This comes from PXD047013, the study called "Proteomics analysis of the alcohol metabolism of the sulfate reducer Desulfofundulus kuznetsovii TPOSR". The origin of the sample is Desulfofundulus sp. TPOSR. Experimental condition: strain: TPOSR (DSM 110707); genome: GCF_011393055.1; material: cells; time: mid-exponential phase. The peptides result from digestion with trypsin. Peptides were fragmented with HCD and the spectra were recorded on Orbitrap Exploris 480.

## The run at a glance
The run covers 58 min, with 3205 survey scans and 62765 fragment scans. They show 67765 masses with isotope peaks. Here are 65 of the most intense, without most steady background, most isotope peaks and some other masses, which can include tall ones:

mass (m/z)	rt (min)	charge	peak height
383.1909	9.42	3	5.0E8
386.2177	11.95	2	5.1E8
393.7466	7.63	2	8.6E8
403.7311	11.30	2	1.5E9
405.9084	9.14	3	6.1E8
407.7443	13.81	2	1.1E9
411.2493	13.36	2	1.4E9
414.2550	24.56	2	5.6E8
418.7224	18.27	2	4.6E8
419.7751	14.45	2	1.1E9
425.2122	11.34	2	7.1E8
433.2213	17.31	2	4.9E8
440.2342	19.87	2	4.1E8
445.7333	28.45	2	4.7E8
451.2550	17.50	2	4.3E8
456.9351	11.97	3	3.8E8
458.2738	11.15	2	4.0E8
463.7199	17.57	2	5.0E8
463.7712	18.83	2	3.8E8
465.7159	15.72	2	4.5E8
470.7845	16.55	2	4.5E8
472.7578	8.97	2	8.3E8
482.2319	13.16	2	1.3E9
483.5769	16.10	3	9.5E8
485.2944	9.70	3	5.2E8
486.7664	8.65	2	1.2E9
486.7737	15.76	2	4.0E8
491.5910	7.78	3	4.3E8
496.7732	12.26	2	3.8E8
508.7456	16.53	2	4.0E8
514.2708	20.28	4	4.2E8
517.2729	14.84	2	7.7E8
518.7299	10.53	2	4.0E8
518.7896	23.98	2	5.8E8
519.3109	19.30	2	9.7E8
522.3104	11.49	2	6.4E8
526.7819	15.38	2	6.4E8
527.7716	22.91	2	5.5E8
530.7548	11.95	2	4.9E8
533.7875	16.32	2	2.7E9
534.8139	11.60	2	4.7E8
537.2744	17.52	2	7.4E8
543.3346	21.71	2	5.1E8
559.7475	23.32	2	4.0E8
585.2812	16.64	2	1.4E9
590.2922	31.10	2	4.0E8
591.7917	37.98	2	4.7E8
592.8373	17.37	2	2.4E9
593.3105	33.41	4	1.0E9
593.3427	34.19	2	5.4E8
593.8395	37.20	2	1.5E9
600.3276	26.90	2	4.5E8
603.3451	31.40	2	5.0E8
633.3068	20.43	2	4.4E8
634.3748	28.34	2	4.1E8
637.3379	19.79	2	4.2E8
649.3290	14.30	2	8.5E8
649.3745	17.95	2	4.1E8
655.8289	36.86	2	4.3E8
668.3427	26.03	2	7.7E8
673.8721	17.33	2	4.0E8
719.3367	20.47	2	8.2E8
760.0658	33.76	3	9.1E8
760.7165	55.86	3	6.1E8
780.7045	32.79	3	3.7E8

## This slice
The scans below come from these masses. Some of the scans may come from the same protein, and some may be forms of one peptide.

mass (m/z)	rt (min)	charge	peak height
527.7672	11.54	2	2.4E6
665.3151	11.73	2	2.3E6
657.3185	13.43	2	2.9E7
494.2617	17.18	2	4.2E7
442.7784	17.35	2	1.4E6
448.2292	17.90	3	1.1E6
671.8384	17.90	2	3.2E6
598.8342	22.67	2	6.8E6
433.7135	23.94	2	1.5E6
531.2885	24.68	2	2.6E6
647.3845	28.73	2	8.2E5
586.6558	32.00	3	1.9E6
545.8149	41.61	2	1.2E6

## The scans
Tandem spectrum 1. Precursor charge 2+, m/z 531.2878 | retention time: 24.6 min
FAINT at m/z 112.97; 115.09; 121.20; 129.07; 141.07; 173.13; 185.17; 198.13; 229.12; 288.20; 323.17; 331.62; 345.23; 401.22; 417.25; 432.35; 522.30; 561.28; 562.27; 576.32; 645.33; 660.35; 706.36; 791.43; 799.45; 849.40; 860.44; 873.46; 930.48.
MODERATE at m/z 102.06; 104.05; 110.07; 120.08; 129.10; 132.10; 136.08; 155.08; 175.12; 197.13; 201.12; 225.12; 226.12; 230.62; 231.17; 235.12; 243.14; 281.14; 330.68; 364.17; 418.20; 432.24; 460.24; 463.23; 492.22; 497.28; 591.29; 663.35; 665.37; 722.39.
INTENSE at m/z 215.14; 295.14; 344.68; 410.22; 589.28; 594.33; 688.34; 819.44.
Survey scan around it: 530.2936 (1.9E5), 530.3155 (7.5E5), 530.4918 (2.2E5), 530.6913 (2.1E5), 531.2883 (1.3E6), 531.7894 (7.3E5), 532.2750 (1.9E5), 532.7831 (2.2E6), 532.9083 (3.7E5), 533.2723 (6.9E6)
Peptide matches: {"ELPGAPHEVL": 0.99}
Source protein: Signal recognition particle receptor FtsY (ftsY, A0A6N7INY9, Desulfofundulus thermobenzoicus)
Labelled peaks: {"a1": 102.06, "imm(H)": 110.07, "int(GA)": 129.07, "y1": 132.10, "int(PG)": 155.08, "int(EV-CO)": 201.12, "a2": 215.14, "b2-H2O": 225.12, "int(PGA)": 226.12, "int(EV)": 229.12, "y2": 231.17, "int(PH)": 235.12, "b2": 243.14, "int(PGAP)": 323.17, "int(PHE)": 364.17, "y8-H2O(2+)": 401.22, "y8(2+)": 410.22, "int(PGAPH)": 460.24, "int(PHEV)": 463.23, "y4": 497.28, "y5-H2O": 576.32, "int(PGAPHE)": 589.28, "y5": 594.33, "y6": 665.37, "y7": 722.39, "y8": 819.44}

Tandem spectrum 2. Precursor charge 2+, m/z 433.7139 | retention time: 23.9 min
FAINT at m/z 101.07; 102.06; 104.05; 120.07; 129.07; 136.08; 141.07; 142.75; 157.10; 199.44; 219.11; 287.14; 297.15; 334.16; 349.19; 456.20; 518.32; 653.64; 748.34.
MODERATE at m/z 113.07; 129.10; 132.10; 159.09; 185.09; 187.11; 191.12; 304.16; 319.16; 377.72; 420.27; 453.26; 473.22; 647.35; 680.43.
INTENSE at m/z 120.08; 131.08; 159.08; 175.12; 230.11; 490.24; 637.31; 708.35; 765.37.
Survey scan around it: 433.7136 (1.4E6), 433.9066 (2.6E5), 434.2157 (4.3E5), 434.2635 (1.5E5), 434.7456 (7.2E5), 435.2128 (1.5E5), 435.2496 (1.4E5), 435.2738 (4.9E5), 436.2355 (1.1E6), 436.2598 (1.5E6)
Peptide matches: {"TGAFWER": 0.75, "anything else": 0.25}
Labelled peaks: {"int(GA-CO)": 101.07, "imm(E)": 102.06, "imm(F)": 120.08, "int(GA)": 129.07, "a2": 131.08, "b2-H2O": 141.07, "b2": 159.08, "imm(W)": 159.09, "y1": 175.12, "int(AF-CO)": 191.12, "int(AF)": 219.11, "b3": 230.11, "y2-NH3": 287.14, "y2": 304.16, "y4(2+)": 319.16, "int(FW)": 334.16, "y3-NH3": 473.22, "y3": 490.24, "y4": 637.31, "y5": 708.35, "y6-NH3": 748.34, "y6": 765.37}

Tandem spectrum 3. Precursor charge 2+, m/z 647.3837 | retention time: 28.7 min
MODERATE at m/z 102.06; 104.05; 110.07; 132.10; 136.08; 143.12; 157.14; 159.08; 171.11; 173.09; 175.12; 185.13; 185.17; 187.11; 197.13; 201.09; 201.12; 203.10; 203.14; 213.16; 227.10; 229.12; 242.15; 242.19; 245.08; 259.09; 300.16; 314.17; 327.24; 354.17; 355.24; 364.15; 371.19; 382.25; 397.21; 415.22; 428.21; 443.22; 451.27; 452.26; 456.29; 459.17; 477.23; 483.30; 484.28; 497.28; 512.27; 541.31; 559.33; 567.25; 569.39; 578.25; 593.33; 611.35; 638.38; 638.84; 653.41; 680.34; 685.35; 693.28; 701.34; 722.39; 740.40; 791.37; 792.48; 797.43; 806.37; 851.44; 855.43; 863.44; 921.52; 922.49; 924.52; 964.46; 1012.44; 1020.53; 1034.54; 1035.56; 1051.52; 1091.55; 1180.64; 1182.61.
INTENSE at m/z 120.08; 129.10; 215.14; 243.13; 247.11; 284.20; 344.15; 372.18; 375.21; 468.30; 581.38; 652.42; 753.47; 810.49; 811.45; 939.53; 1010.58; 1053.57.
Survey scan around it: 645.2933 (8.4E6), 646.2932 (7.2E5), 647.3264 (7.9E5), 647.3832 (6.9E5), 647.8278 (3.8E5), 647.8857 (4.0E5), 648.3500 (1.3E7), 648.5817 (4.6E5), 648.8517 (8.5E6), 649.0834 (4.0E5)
Peptide matches: {"LGLAEGTALPRPV": 0.99}
Source protein: Phosphoribosylaminoimidazole-succinocarboxamide synthase (purC, A0A1M6IVI9, Desulfofundulus thermosubterraneus)
Labelled peaks: {"imm(E)": 102.06, "a2": 143.12, "b2": 171.11, "y2-H2O": 197.13, "y2": 215.14, "int(GLA)": 242.15, "b3": 284.20, "int(LAE)": 314.17, "a4": 327.24, "b4": 355.24, "y4-NH3": 451.27, "y4": 468.30, "b5": 484.28, "y10-NH3(2+)": 497.28, "b6": 541.31, "y5": 581.38, "precursor-H2O(2+)": 638.38, "y6": 652.42, "y7": 753.47, "y8-H2O": 792.48, "y8": 810.49, "y9-H2O": 921.52, "y9-NH3": 922.49, "y9": 939.53, "y10": 1010.58}

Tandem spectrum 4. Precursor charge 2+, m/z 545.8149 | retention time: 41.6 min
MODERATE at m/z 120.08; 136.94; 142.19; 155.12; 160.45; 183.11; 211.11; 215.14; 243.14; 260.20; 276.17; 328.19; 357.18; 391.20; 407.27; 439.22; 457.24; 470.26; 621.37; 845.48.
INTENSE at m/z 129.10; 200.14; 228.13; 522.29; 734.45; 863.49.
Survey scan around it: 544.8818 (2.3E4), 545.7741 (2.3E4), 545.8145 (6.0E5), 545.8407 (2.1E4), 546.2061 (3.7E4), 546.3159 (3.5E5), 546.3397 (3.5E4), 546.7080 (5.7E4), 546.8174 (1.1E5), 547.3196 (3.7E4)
Peptide matches: {"NLELVDFKL": 0.99}
Source protein: Phosphoribosylaminoimidazole-succinocarboxamide synthase (purC, A0A1M6IVI9, Desulfofundulus thermosubterraneus)
Labelled peaks: {"imm(F)": 120.08, "a2": 200.14, "b2-NH3": 211.11, "int(LE-CO)": 215.14, "b2": 228.13, "int(LE)": 243.14, "y2": 260.20, "int(FK)": 276.17, "b3": 357.18, "int(DFK)": 391.20, "y3": 407.27, "int(ELVD)": 457.24, "b4": 470.26, "y4": 522.29, "y5": 621.37, "y6": 734.45, "y7-H2O": 845.48, "y7": 863.49}

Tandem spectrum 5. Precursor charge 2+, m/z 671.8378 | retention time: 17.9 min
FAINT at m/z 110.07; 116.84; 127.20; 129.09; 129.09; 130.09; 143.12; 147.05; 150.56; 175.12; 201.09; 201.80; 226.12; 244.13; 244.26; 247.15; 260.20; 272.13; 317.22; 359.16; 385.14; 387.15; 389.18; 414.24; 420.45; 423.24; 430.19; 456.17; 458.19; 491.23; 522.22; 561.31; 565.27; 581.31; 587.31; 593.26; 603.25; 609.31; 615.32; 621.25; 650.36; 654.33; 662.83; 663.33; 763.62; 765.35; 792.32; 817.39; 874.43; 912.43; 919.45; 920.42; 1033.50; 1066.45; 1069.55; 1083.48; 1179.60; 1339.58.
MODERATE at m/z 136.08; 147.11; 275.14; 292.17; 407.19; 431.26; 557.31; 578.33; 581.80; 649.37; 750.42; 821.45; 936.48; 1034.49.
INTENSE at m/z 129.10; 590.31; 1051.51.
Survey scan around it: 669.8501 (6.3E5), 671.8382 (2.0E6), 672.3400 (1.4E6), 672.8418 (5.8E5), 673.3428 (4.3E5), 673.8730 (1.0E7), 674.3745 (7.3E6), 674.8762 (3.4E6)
Peptide matches: {"YKDDATAFNGLK": 0.99}
Source protein: Phosphoribosylaminoimidazole-succinocarboxamide synthase (purC, A0A1M6IVI9, Desulfofundulus thermosubterraneus)
Labelled peaks: {"y1-H2O": 129.10, "y1-NH3": 130.09, "imm(Y)": 136.08, "y1": 147.11, "int(KD)": 244.13, "y2": 260.20, "b2-NH3": 275.14, "b2": 292.17, "y3": 317.22, "int(KDD)": 359.16, "b3-H2O": 389.18, "b3": 407.19, "y4-NH3": 414.24, "int(KDDA)": 430.19, "y4": 431.26, "b4": 522.22, "y5-NH3": 561.31, "a5": 565.27, "y5": 578.33, "y11-H2O(2+)": 581.31, "y11-NH3(2+)": 581.80, "y11(2+)": 590.31, "b5": 593.26, "y6": 649.37, "precursor-H2O(2+)": 662.83, "precursor-H2O(2+) isotope": 663.33, "y7": 750.42, "b7": 765.35, "y8": 821.45, "b8": 912.43, "y9-NH3": 919.45, "y9": 936.48, "y10-H2O": 1033.50, "y10-NH3": 1034.49, "y10": 1051.51, "b10-NH3": 1066.45, "b10": 1083.48, "y11": 1179.60}

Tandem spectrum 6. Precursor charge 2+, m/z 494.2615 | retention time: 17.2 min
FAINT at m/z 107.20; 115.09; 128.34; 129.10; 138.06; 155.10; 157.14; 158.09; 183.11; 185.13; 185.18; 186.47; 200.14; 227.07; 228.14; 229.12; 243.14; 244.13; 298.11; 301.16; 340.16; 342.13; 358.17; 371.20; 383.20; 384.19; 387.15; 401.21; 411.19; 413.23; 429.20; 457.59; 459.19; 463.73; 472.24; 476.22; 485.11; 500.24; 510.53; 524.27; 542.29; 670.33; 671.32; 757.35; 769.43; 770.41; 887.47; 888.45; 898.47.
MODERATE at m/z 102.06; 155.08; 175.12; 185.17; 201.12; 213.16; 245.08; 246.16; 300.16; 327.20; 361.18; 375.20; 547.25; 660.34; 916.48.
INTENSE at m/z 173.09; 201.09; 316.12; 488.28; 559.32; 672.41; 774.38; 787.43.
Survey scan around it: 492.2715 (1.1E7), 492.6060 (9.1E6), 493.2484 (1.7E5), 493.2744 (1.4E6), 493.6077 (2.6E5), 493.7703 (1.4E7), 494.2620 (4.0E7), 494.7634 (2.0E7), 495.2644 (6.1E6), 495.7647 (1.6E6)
Peptide matches: {"AEDLALEAR": 0.99}
Source protein: C_GCAxxG_C_C family probable redox protein (SAMN02745219_02990, A0A1M6KWE7, Desulfofundulus thermosubterraneus)
Labelled peaks: {"imm(E)": 102.06, "int(LA-CO)": 157.14, "y1-NH3": 158.09, "a2": 173.09, "y1": 175.12, "int(LA)": 185.13, "b2": 201.09, "int(ED-H2O)": 227.07, "int(LE)": 243.14, "int(ED)": 245.08, "y2": 246.16, "b3-H2O": 298.11, "int(DLA)": 300.16, "b3": 316.12, "y3": 375.20, "a4": 401.21, "b4-H2O": 411.19, "b4": 429.20, "a5": 472.24, "y4": 488.28, "b5": 500.24, "y5-NH3": 542.29, "y5": 559.32, "y6": 672.41, "y7-H2O": 769.43, "y7-NH3": 770.41, "y7": 787.43, "y8-H2O": 898.47, "y8": 916.48}

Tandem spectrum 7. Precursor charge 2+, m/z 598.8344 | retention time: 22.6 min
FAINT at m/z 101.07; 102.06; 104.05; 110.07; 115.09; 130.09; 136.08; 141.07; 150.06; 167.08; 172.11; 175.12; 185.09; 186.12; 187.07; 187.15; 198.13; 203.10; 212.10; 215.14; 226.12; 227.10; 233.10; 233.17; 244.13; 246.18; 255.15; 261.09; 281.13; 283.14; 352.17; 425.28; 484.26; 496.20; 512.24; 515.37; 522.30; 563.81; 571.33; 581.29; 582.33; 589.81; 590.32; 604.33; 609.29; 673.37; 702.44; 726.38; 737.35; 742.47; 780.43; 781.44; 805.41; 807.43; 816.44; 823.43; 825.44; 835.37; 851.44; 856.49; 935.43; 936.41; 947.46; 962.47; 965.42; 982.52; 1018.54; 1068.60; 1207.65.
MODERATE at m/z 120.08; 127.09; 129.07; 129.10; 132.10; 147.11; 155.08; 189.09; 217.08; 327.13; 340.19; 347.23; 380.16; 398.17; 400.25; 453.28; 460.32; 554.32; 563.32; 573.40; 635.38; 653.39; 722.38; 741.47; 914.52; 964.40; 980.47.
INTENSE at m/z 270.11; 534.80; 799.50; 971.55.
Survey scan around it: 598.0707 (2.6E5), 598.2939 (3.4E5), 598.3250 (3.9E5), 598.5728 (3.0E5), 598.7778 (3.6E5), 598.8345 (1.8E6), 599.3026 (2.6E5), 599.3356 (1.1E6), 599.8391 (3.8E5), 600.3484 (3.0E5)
Peptide matches: {"AGPGDPELITVK": 0.99}
Source protein: Cobalt-precorrin 4 C11-methyltransferase (SAMN02745219_00952, A0A1M6DL96, Desulfofundulus thermosubterraneus)
Labelled peaks: {"a2": 101.07, "imm(E)": 102.06, "int(GP-CO)": 127.09, "b2": 129.07, "y1-H2O": 129.10, "y1-NH3": 130.09, "y1": 147.11, "int(GP)": 155.08, "int(IT-CO)": 187.15, "a3": 198.13, "int(GPG)": 212.10, "int(IT)": 215.14, "b3": 226.12, "int(PE)": 227.10, "y2": 246.18, "a4": 255.15, "int(PGD)": 270.11, "b4": 283.14, "int(GPGD)": 327.13, "int(PEL)": 340.19, "y3": 347.23, "b5-H2O": 380.16, "b5": 398.17, "y7(2+)": 400.25, "int(PELI)": 453.28, "y4": 460.32, "int(PGDPE)": 496.20, "y10(2+)": 534.80, "y11-H2O(2+)": 554.32, "y11(2+)": 563.32, "y5": 573.40, "precursor-NH3(2+)": 590.32, "int(PGDPEL)": 609.29, "int(PELITV)": 653.39, "y6": 702.44, "b8": 737.35, "y7": 799.50, "y8": 914.52, "y9": 971.55, "y10": 1068.60}

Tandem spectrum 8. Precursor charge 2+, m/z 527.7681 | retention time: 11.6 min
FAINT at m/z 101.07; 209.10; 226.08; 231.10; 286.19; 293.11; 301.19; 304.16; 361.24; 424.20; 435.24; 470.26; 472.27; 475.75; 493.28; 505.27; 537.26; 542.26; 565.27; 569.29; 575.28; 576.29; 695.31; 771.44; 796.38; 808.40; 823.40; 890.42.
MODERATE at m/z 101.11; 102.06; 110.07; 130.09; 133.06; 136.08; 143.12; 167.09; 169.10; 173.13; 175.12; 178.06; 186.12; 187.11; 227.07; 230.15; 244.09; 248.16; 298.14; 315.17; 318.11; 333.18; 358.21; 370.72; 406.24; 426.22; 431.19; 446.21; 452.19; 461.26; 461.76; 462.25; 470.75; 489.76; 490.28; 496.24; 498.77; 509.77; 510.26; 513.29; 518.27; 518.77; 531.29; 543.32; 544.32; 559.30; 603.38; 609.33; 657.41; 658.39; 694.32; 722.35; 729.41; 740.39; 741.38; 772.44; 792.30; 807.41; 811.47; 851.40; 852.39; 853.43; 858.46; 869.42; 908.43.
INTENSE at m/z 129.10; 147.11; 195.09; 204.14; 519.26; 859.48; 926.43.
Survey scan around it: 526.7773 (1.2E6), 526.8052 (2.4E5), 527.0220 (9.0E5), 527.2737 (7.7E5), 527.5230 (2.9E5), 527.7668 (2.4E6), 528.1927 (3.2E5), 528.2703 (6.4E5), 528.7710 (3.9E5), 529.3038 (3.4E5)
Peptide matches: {"KGEMLYEGK": 0.99}
Source protein: Phosphoribosylaminoimidazole-succinocarboxamide synthase (purC, A0A1M6IVI9, Desulfofundulus thermosubterraneus)
Labelled peaks: {"a1": 101.11, "imm(E)": 102.06, "y1-H2O": 129.10, "y1-NH3": 130.09, "imm(Y)": 136.08, "y1": 147.11, "b2-NH3": 169.10, "b2": 186.12, "y2-NH3": 187.11, "y2": 204.14, "b3-NH3": 298.14, "b3": 315.17, "int(GEM)": 318.11, "y3": 333.18, "b4": 446.21, "y4": 496.24, "precursor-H2O(2+)": 518.77, "precursor-NH3(2+)": 519.26, "b5-NH3": 542.26, "b5": 559.30, "y5": 609.33, "b6": 722.35, "a7": 823.40, "b7": 851.40, "y7-NH3": 852.39, "y7": 869.42, "b8-H2O": 890.42, "b8": 908.43, "y8": 926.43}

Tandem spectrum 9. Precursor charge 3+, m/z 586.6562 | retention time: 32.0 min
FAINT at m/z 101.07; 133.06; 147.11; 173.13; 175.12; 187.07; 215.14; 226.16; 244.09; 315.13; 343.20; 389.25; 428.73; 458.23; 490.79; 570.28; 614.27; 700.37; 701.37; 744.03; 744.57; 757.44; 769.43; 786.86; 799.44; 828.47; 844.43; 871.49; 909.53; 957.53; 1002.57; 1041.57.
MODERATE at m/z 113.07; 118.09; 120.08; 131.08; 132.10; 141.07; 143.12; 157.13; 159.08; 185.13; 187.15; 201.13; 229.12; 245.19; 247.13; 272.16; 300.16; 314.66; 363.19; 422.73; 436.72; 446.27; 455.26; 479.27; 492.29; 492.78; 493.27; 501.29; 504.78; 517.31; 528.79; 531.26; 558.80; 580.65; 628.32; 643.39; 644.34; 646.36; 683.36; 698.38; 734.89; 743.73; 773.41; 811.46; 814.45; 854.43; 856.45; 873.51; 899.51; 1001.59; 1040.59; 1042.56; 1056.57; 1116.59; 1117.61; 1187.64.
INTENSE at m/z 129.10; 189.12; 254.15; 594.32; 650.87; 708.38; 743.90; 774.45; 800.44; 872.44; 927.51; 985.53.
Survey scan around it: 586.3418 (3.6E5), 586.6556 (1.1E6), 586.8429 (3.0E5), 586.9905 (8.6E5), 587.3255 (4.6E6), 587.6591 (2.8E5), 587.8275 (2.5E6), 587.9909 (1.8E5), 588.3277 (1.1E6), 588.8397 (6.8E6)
Peptide matches: {"GTLADIADQVKEAGITR": 0.99}
Source protein: Cobalt-precorrin 4 C11-methyltransferase (SAMN02745219_00952, A0A1M6DL96, Desulfofundulus thermosubterraneus)
Labelled peaks: {"imm(Q)": 101.07, "a2": 131.08, "b2-H2O": 141.07, "int(LA-CO)": 157.13, "b2": 159.08, "y1": 175.12, "int(LA)": 185.13, "int(AD)": 187.07, "int(TL-CO)": 187.15, "int(DI-CO)": 201.13, "int(TL)": 215.14, "int(DI)": 229.12, "int(DQ)": 244.09, "b3-H2O": 254.15, "b3": 272.16, "int(LAD)": 300.16, "int(ADQ)": 315.13, "b4": 343.20, "y3": 389.25, "y4": 446.27, "b5": 458.23, "y9-H2O(2+)": 492.29, "y9-NH3(2+)": 492.78, "y9(2+)": 501.29, "y5": 517.31, "y10(2+)": 558.80, "precursor-H2O(3+)": 580.65, "y11(2+)": 594.32, "y6": 646.36, "y12(2+)": 650.87, "y13(2+)": 708.38, "y14-H2O(2+)": 734.89, "y14(2+)": 743.90, "y7": 774.45, "y15(2+)": 800.44, "y8": 873.51, "y9": 1001.59, "y11": 1187.64}

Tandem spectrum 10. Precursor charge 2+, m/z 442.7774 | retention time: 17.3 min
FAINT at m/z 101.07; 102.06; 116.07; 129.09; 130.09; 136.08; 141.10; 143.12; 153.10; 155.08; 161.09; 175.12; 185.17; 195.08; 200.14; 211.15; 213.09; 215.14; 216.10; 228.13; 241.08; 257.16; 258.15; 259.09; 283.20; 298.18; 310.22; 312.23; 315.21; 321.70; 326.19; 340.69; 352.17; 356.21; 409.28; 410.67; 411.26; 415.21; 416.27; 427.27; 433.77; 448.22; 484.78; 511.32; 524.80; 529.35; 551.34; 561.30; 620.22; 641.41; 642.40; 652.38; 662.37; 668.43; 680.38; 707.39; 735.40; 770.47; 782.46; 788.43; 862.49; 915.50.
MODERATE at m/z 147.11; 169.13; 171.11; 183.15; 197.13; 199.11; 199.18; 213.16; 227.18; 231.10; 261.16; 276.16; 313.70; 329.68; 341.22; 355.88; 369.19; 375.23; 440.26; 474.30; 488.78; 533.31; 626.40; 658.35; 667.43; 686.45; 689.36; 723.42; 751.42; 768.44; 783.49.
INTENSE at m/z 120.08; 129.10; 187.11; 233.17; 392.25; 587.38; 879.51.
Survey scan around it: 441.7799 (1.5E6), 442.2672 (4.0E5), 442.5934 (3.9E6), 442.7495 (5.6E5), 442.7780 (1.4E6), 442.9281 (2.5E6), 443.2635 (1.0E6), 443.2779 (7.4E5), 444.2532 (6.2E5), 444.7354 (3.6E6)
Peptide matches: {"TPVLVVEK": 0.99}
Source protein: Cobalt-precorrin 4 C11-methyltransferase (SAMN02745219_00952, A0A1M6DL96, Desulfofundulus thermosubterraneus)
Labelled peaks: {"imm(E)": 102.06, "y1-H2O": 129.10, "y1-NH3": 130.09, "y1": 147.11, "a2": 171.11, "b2": 199.11, "y2-H2O": 258.15, "y2": 276.16, "b3": 298.18, "int(PVL)": 310.22, "int(VLV)": 312.23, "y3": 375.23, "y7(2+)": 392.25, "int(PVLV)": 409.28, "b4": 411.26, "precursor-H2O(2+)": 433.77, "y4": 474.30, "y5": 587.38, "y6": 686.45}

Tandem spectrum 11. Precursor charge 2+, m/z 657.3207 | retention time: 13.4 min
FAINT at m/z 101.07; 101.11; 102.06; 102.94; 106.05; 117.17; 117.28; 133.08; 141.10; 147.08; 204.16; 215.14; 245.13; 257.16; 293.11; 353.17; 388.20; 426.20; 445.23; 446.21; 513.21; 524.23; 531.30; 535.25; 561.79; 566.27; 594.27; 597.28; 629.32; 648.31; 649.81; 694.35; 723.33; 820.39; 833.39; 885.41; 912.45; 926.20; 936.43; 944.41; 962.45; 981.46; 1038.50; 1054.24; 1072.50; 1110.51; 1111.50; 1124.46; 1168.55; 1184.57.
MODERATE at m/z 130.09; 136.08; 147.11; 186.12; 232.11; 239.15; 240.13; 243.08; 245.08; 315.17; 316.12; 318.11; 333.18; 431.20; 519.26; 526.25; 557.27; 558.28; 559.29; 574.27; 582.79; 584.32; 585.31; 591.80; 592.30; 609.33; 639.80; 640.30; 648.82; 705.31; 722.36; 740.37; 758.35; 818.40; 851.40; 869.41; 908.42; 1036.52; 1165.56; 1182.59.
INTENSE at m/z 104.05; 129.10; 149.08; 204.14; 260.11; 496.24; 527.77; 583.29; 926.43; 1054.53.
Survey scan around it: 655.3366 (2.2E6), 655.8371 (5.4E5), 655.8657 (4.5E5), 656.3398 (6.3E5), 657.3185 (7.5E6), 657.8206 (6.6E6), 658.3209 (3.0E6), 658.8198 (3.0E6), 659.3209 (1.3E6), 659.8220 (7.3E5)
Compared with scan 8, the neutral mass is about 259.11 Da heavier. The peaks in common include scan 8's y1, y2, y3, y4, y5, y7 and y8. Shifted by that mass: that scan's b2 to 445.23 (b4 here), b3 to 574.27 (b5 here), b4 to 705.31 (b6 here), b5 to 818.40 (b7 here), b6 to 981.46 (b8 here).
Peptide matches: {"MQKGEMLYEGK": 0.99}
Source protein: Phosphoribosylaminoimidazole-succinocarboxamide synthase (purC, A0A1M6IVI9, Desulfofundulus thermosubterraneus)
Labelled peaks: {"imm(Q)": 101.07, "imm(K)": 101.11, "imm(E)": 102.06, "imm(M)": 104.05, "y1-H2O": 129.10, "y1-NH3": 130.09, "imm(Y)": 136.08, "y1": 147.11, "y2-H2O": 186.12, "y2": 204.14, "a2": 232.11, "b2-NH3": 243.08, "int(ML)": 245.13, "int(QK)": 257.16, "b2": 260.11, "int(YE)": 293.11, "y3-H2O": 315.17, "int(GEM)": 318.11, "y3": 333.18, "b3": 388.20, "y7-H2O(2+)": 426.20, "int(GEML)": 431.20, "b4": 445.23, "y4": 496.24, "y9-NH3(2+)": 519.26, "y9(2+)": 527.77, "b5": 574.27, "y10-H2O(2+)": 582.79, "y10-NH3(2+)": 583.29, "y10(2+)": 591.80, "y5-NH3": 592.30, "y5": 609.33, "precursor-H2O(2+)": 648.31, "b6": 705.31, "y6-H2O": 722.36, "y6": 740.37, "b7": 818.40, "y7-H2O": 851.40, "y7": 869.41, "y8-H2O": 908.42, "y8": 926.43, "b8": 981.46, "y9-H2O": 1036.52, "y9": 1054.53, "b9": 1110.51, "y10-NH3": 1165.56, "y10": 1182.59}

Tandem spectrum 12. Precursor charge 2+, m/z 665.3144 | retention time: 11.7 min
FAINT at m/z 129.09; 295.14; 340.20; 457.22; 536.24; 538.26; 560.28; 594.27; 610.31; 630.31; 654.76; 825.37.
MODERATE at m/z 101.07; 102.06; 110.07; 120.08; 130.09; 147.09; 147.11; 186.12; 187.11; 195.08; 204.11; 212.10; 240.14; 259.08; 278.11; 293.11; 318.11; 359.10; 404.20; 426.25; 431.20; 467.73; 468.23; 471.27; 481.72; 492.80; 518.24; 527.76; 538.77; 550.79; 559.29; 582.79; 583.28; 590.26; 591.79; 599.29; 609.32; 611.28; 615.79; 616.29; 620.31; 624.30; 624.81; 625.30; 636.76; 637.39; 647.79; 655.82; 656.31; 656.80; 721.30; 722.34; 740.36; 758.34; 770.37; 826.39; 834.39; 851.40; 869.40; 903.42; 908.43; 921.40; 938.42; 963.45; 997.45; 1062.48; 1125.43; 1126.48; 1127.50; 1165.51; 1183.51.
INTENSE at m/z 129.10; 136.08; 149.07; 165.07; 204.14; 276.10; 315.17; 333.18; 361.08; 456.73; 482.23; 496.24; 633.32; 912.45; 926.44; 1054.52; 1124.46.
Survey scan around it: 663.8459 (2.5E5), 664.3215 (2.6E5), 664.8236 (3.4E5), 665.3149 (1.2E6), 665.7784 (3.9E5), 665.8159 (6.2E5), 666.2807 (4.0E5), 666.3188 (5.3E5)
Compared with scan 11, this peptide measures about 15.99 Da heavier. Shared peaks include that scan's y4, y5, y6, y7, y8, y9, y9(2+) and y10(2+). Moved by the same mass: scan 11's b2 to 276.10, b5 to 590.26, b6 to 721.30, b7 to 834.39, b8 to 997.45.
Peptide matches: {"M[Oxidation]QKGEMLYEGK": 0.99}
Source protein: Phosphoribosylaminoimidazole-succinocarboxamide synthase (purC, A0A1M6IVI9, Desulfofundulus thermosubterraneus)
Labelled peaks: {"imm(Q)": 101.07, "imm(E)": 102.06, "y1-H2O": 129.10, "y1-NH3": 130.09, "imm(Y)": 136.08, "y1": 147.11, "y2-H2O": 186.12, "y2-NH3": 187.11, "y2": 204.14, "b2-CH4SO": 212.10, "b2-NH3": 259.08, "b2": 276.10, "y3-H2O": 315.17, "int(GEM)": 318.11, "y3": 333.18, "b3-CH4SO": 340.20, "b3": 404.20, "int(GEML)": 431.20, "y4": 496.24, "y9(2+)": 527.76, "y10-H2O(2+)": 582.79, "y10-NH3(2+)": 583.28, "b5": 590.26, "y10(2+)": 591.79, "y5": 609.32, "precursor-CH4SO(2+)": 633.32, "precursor-H2O(2+)": 656.31, "precursor-NH3(2+)": 656.80, "b6": 721.30, "y6-H2O": 722.34, "y6": 740.36, "b7": 834.39, "y7-H2O": 851.40, "y7": 869.40, "y8-H2O": 908.43, "y8": 926.44, "b8": 997.45, "y9": 1054.52, "b9": 1126.48, "b10-H2O": 1165.51, "b10": 1183.51}

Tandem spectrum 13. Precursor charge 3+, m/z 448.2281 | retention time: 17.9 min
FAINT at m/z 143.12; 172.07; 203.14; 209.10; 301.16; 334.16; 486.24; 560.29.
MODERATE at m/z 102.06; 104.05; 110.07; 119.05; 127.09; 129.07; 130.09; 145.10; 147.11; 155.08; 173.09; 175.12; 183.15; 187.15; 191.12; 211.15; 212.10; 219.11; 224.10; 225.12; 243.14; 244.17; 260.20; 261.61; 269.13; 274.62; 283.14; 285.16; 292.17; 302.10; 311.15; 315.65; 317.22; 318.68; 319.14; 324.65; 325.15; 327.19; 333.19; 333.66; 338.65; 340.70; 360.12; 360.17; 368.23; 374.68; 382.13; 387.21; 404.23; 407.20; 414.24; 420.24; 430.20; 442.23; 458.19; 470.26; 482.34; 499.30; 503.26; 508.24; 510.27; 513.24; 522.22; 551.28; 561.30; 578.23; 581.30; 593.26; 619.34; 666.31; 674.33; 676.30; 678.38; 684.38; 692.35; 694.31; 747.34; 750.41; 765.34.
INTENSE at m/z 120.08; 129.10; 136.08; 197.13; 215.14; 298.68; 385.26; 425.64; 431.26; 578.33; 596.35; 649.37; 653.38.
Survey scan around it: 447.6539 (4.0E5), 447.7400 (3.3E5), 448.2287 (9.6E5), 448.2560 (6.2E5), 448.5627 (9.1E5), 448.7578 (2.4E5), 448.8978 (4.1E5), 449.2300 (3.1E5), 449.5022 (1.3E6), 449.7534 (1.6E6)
The same neutral mass as scan 5, at another charge and at about the same time. Shared peaks include that scan's b7, y1, y2, y3, y4, y5, y6 and y7.
Peptide matches: {"YKDDATAFNGLK": 0.99}
Source protein: Phosphoribosylaminoimidazole-succinocarboxamide synthase (purC, A0A1M6IVI9, Desulfofundulus thermosubterraneus)
Labelled peaks: {"imm(F)": 120.08, "y1-H2O": 129.10, "y1-NH3": 130.09, "imm(Y)": 136.08, "y1": 147.11, "y2": 260.20, "b4(2+)": 261.61, "int(NGL)": 285.16, "b2": 292.17, "int(DDA)": 302.10, "y3": 317.22, "int(FNG)": 319.14, "b6-H2O(2+)": 338.65, "b3": 407.20, "y4-NH3": 414.24, "int(KDDA)": 430.20, "y4": 431.26, "precursor-H2O(3+)": 442.23, "b4": 522.22, "y5-NH3": 561.30, "y5": 578.33, "y11-H2O(2+)": 581.30, "b5": 593.26, "y6": 649.37, "a6": 666.31, "b6-H2O": 676.30, "b6": 694.31, "b7-H2O": 747.34, "y7": 750.41, "b7": 765.34}

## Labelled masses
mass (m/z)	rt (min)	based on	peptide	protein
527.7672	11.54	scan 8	KGEMLYEGK	purC
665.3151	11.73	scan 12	M[Oxidation]QKGEMLYEGK	purC
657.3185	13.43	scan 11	MQKGEMLYEGK	purC
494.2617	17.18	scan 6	AEDLALEAR	C_GCAxxG_C_C family probable redox protein (A0A1M6KWE7)
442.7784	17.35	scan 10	TPVLVVEK	Cobalt-precorrin 4 C11-methyltransferase (A0A1M6DL96)
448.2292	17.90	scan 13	YKDDATAFNGLK	purC
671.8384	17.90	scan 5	YKDDATAFNGLK	purC
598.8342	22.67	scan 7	AGPGDPELITVK	Cobalt-precorrin 4 C11-methyltransferase (A0A1M6DL96)
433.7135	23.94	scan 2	TGAFWER (uncertain)	-
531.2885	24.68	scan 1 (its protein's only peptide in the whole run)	ELPGAPHEVL	ftsY (rests on one peptide)
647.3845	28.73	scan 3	LGLAEGTALPRPV	purC
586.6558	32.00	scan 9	GTLADIADQVKEAGITR	Cobalt-precorrin 4 C11-methyltransferase (A0A1M6DL96)
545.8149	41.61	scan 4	NLELVDFKL	purC

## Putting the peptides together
- Scans 3, 4, 5, 8, 11, 12 and 13: 5 peptides of Phosphoribosylaminoimidazole-succinocarboxamide synthase (purC, A0A1M6IVI9, Desulfofundulus thermosubterraneus). These scans cover residues 1-11, 28-39, 105-117 and 170-178 of its 234 residues.
- Scans 7, 9 and 10: 3 peptides of Cobalt-precorrin 4 C11-methyltransferase (SAMN02745219_00952, A0A1M6DL96, Desulfofundulus thermosubterraneus). These scans cover residues 7-18, 184-191 and 202-218 of its 251 residues.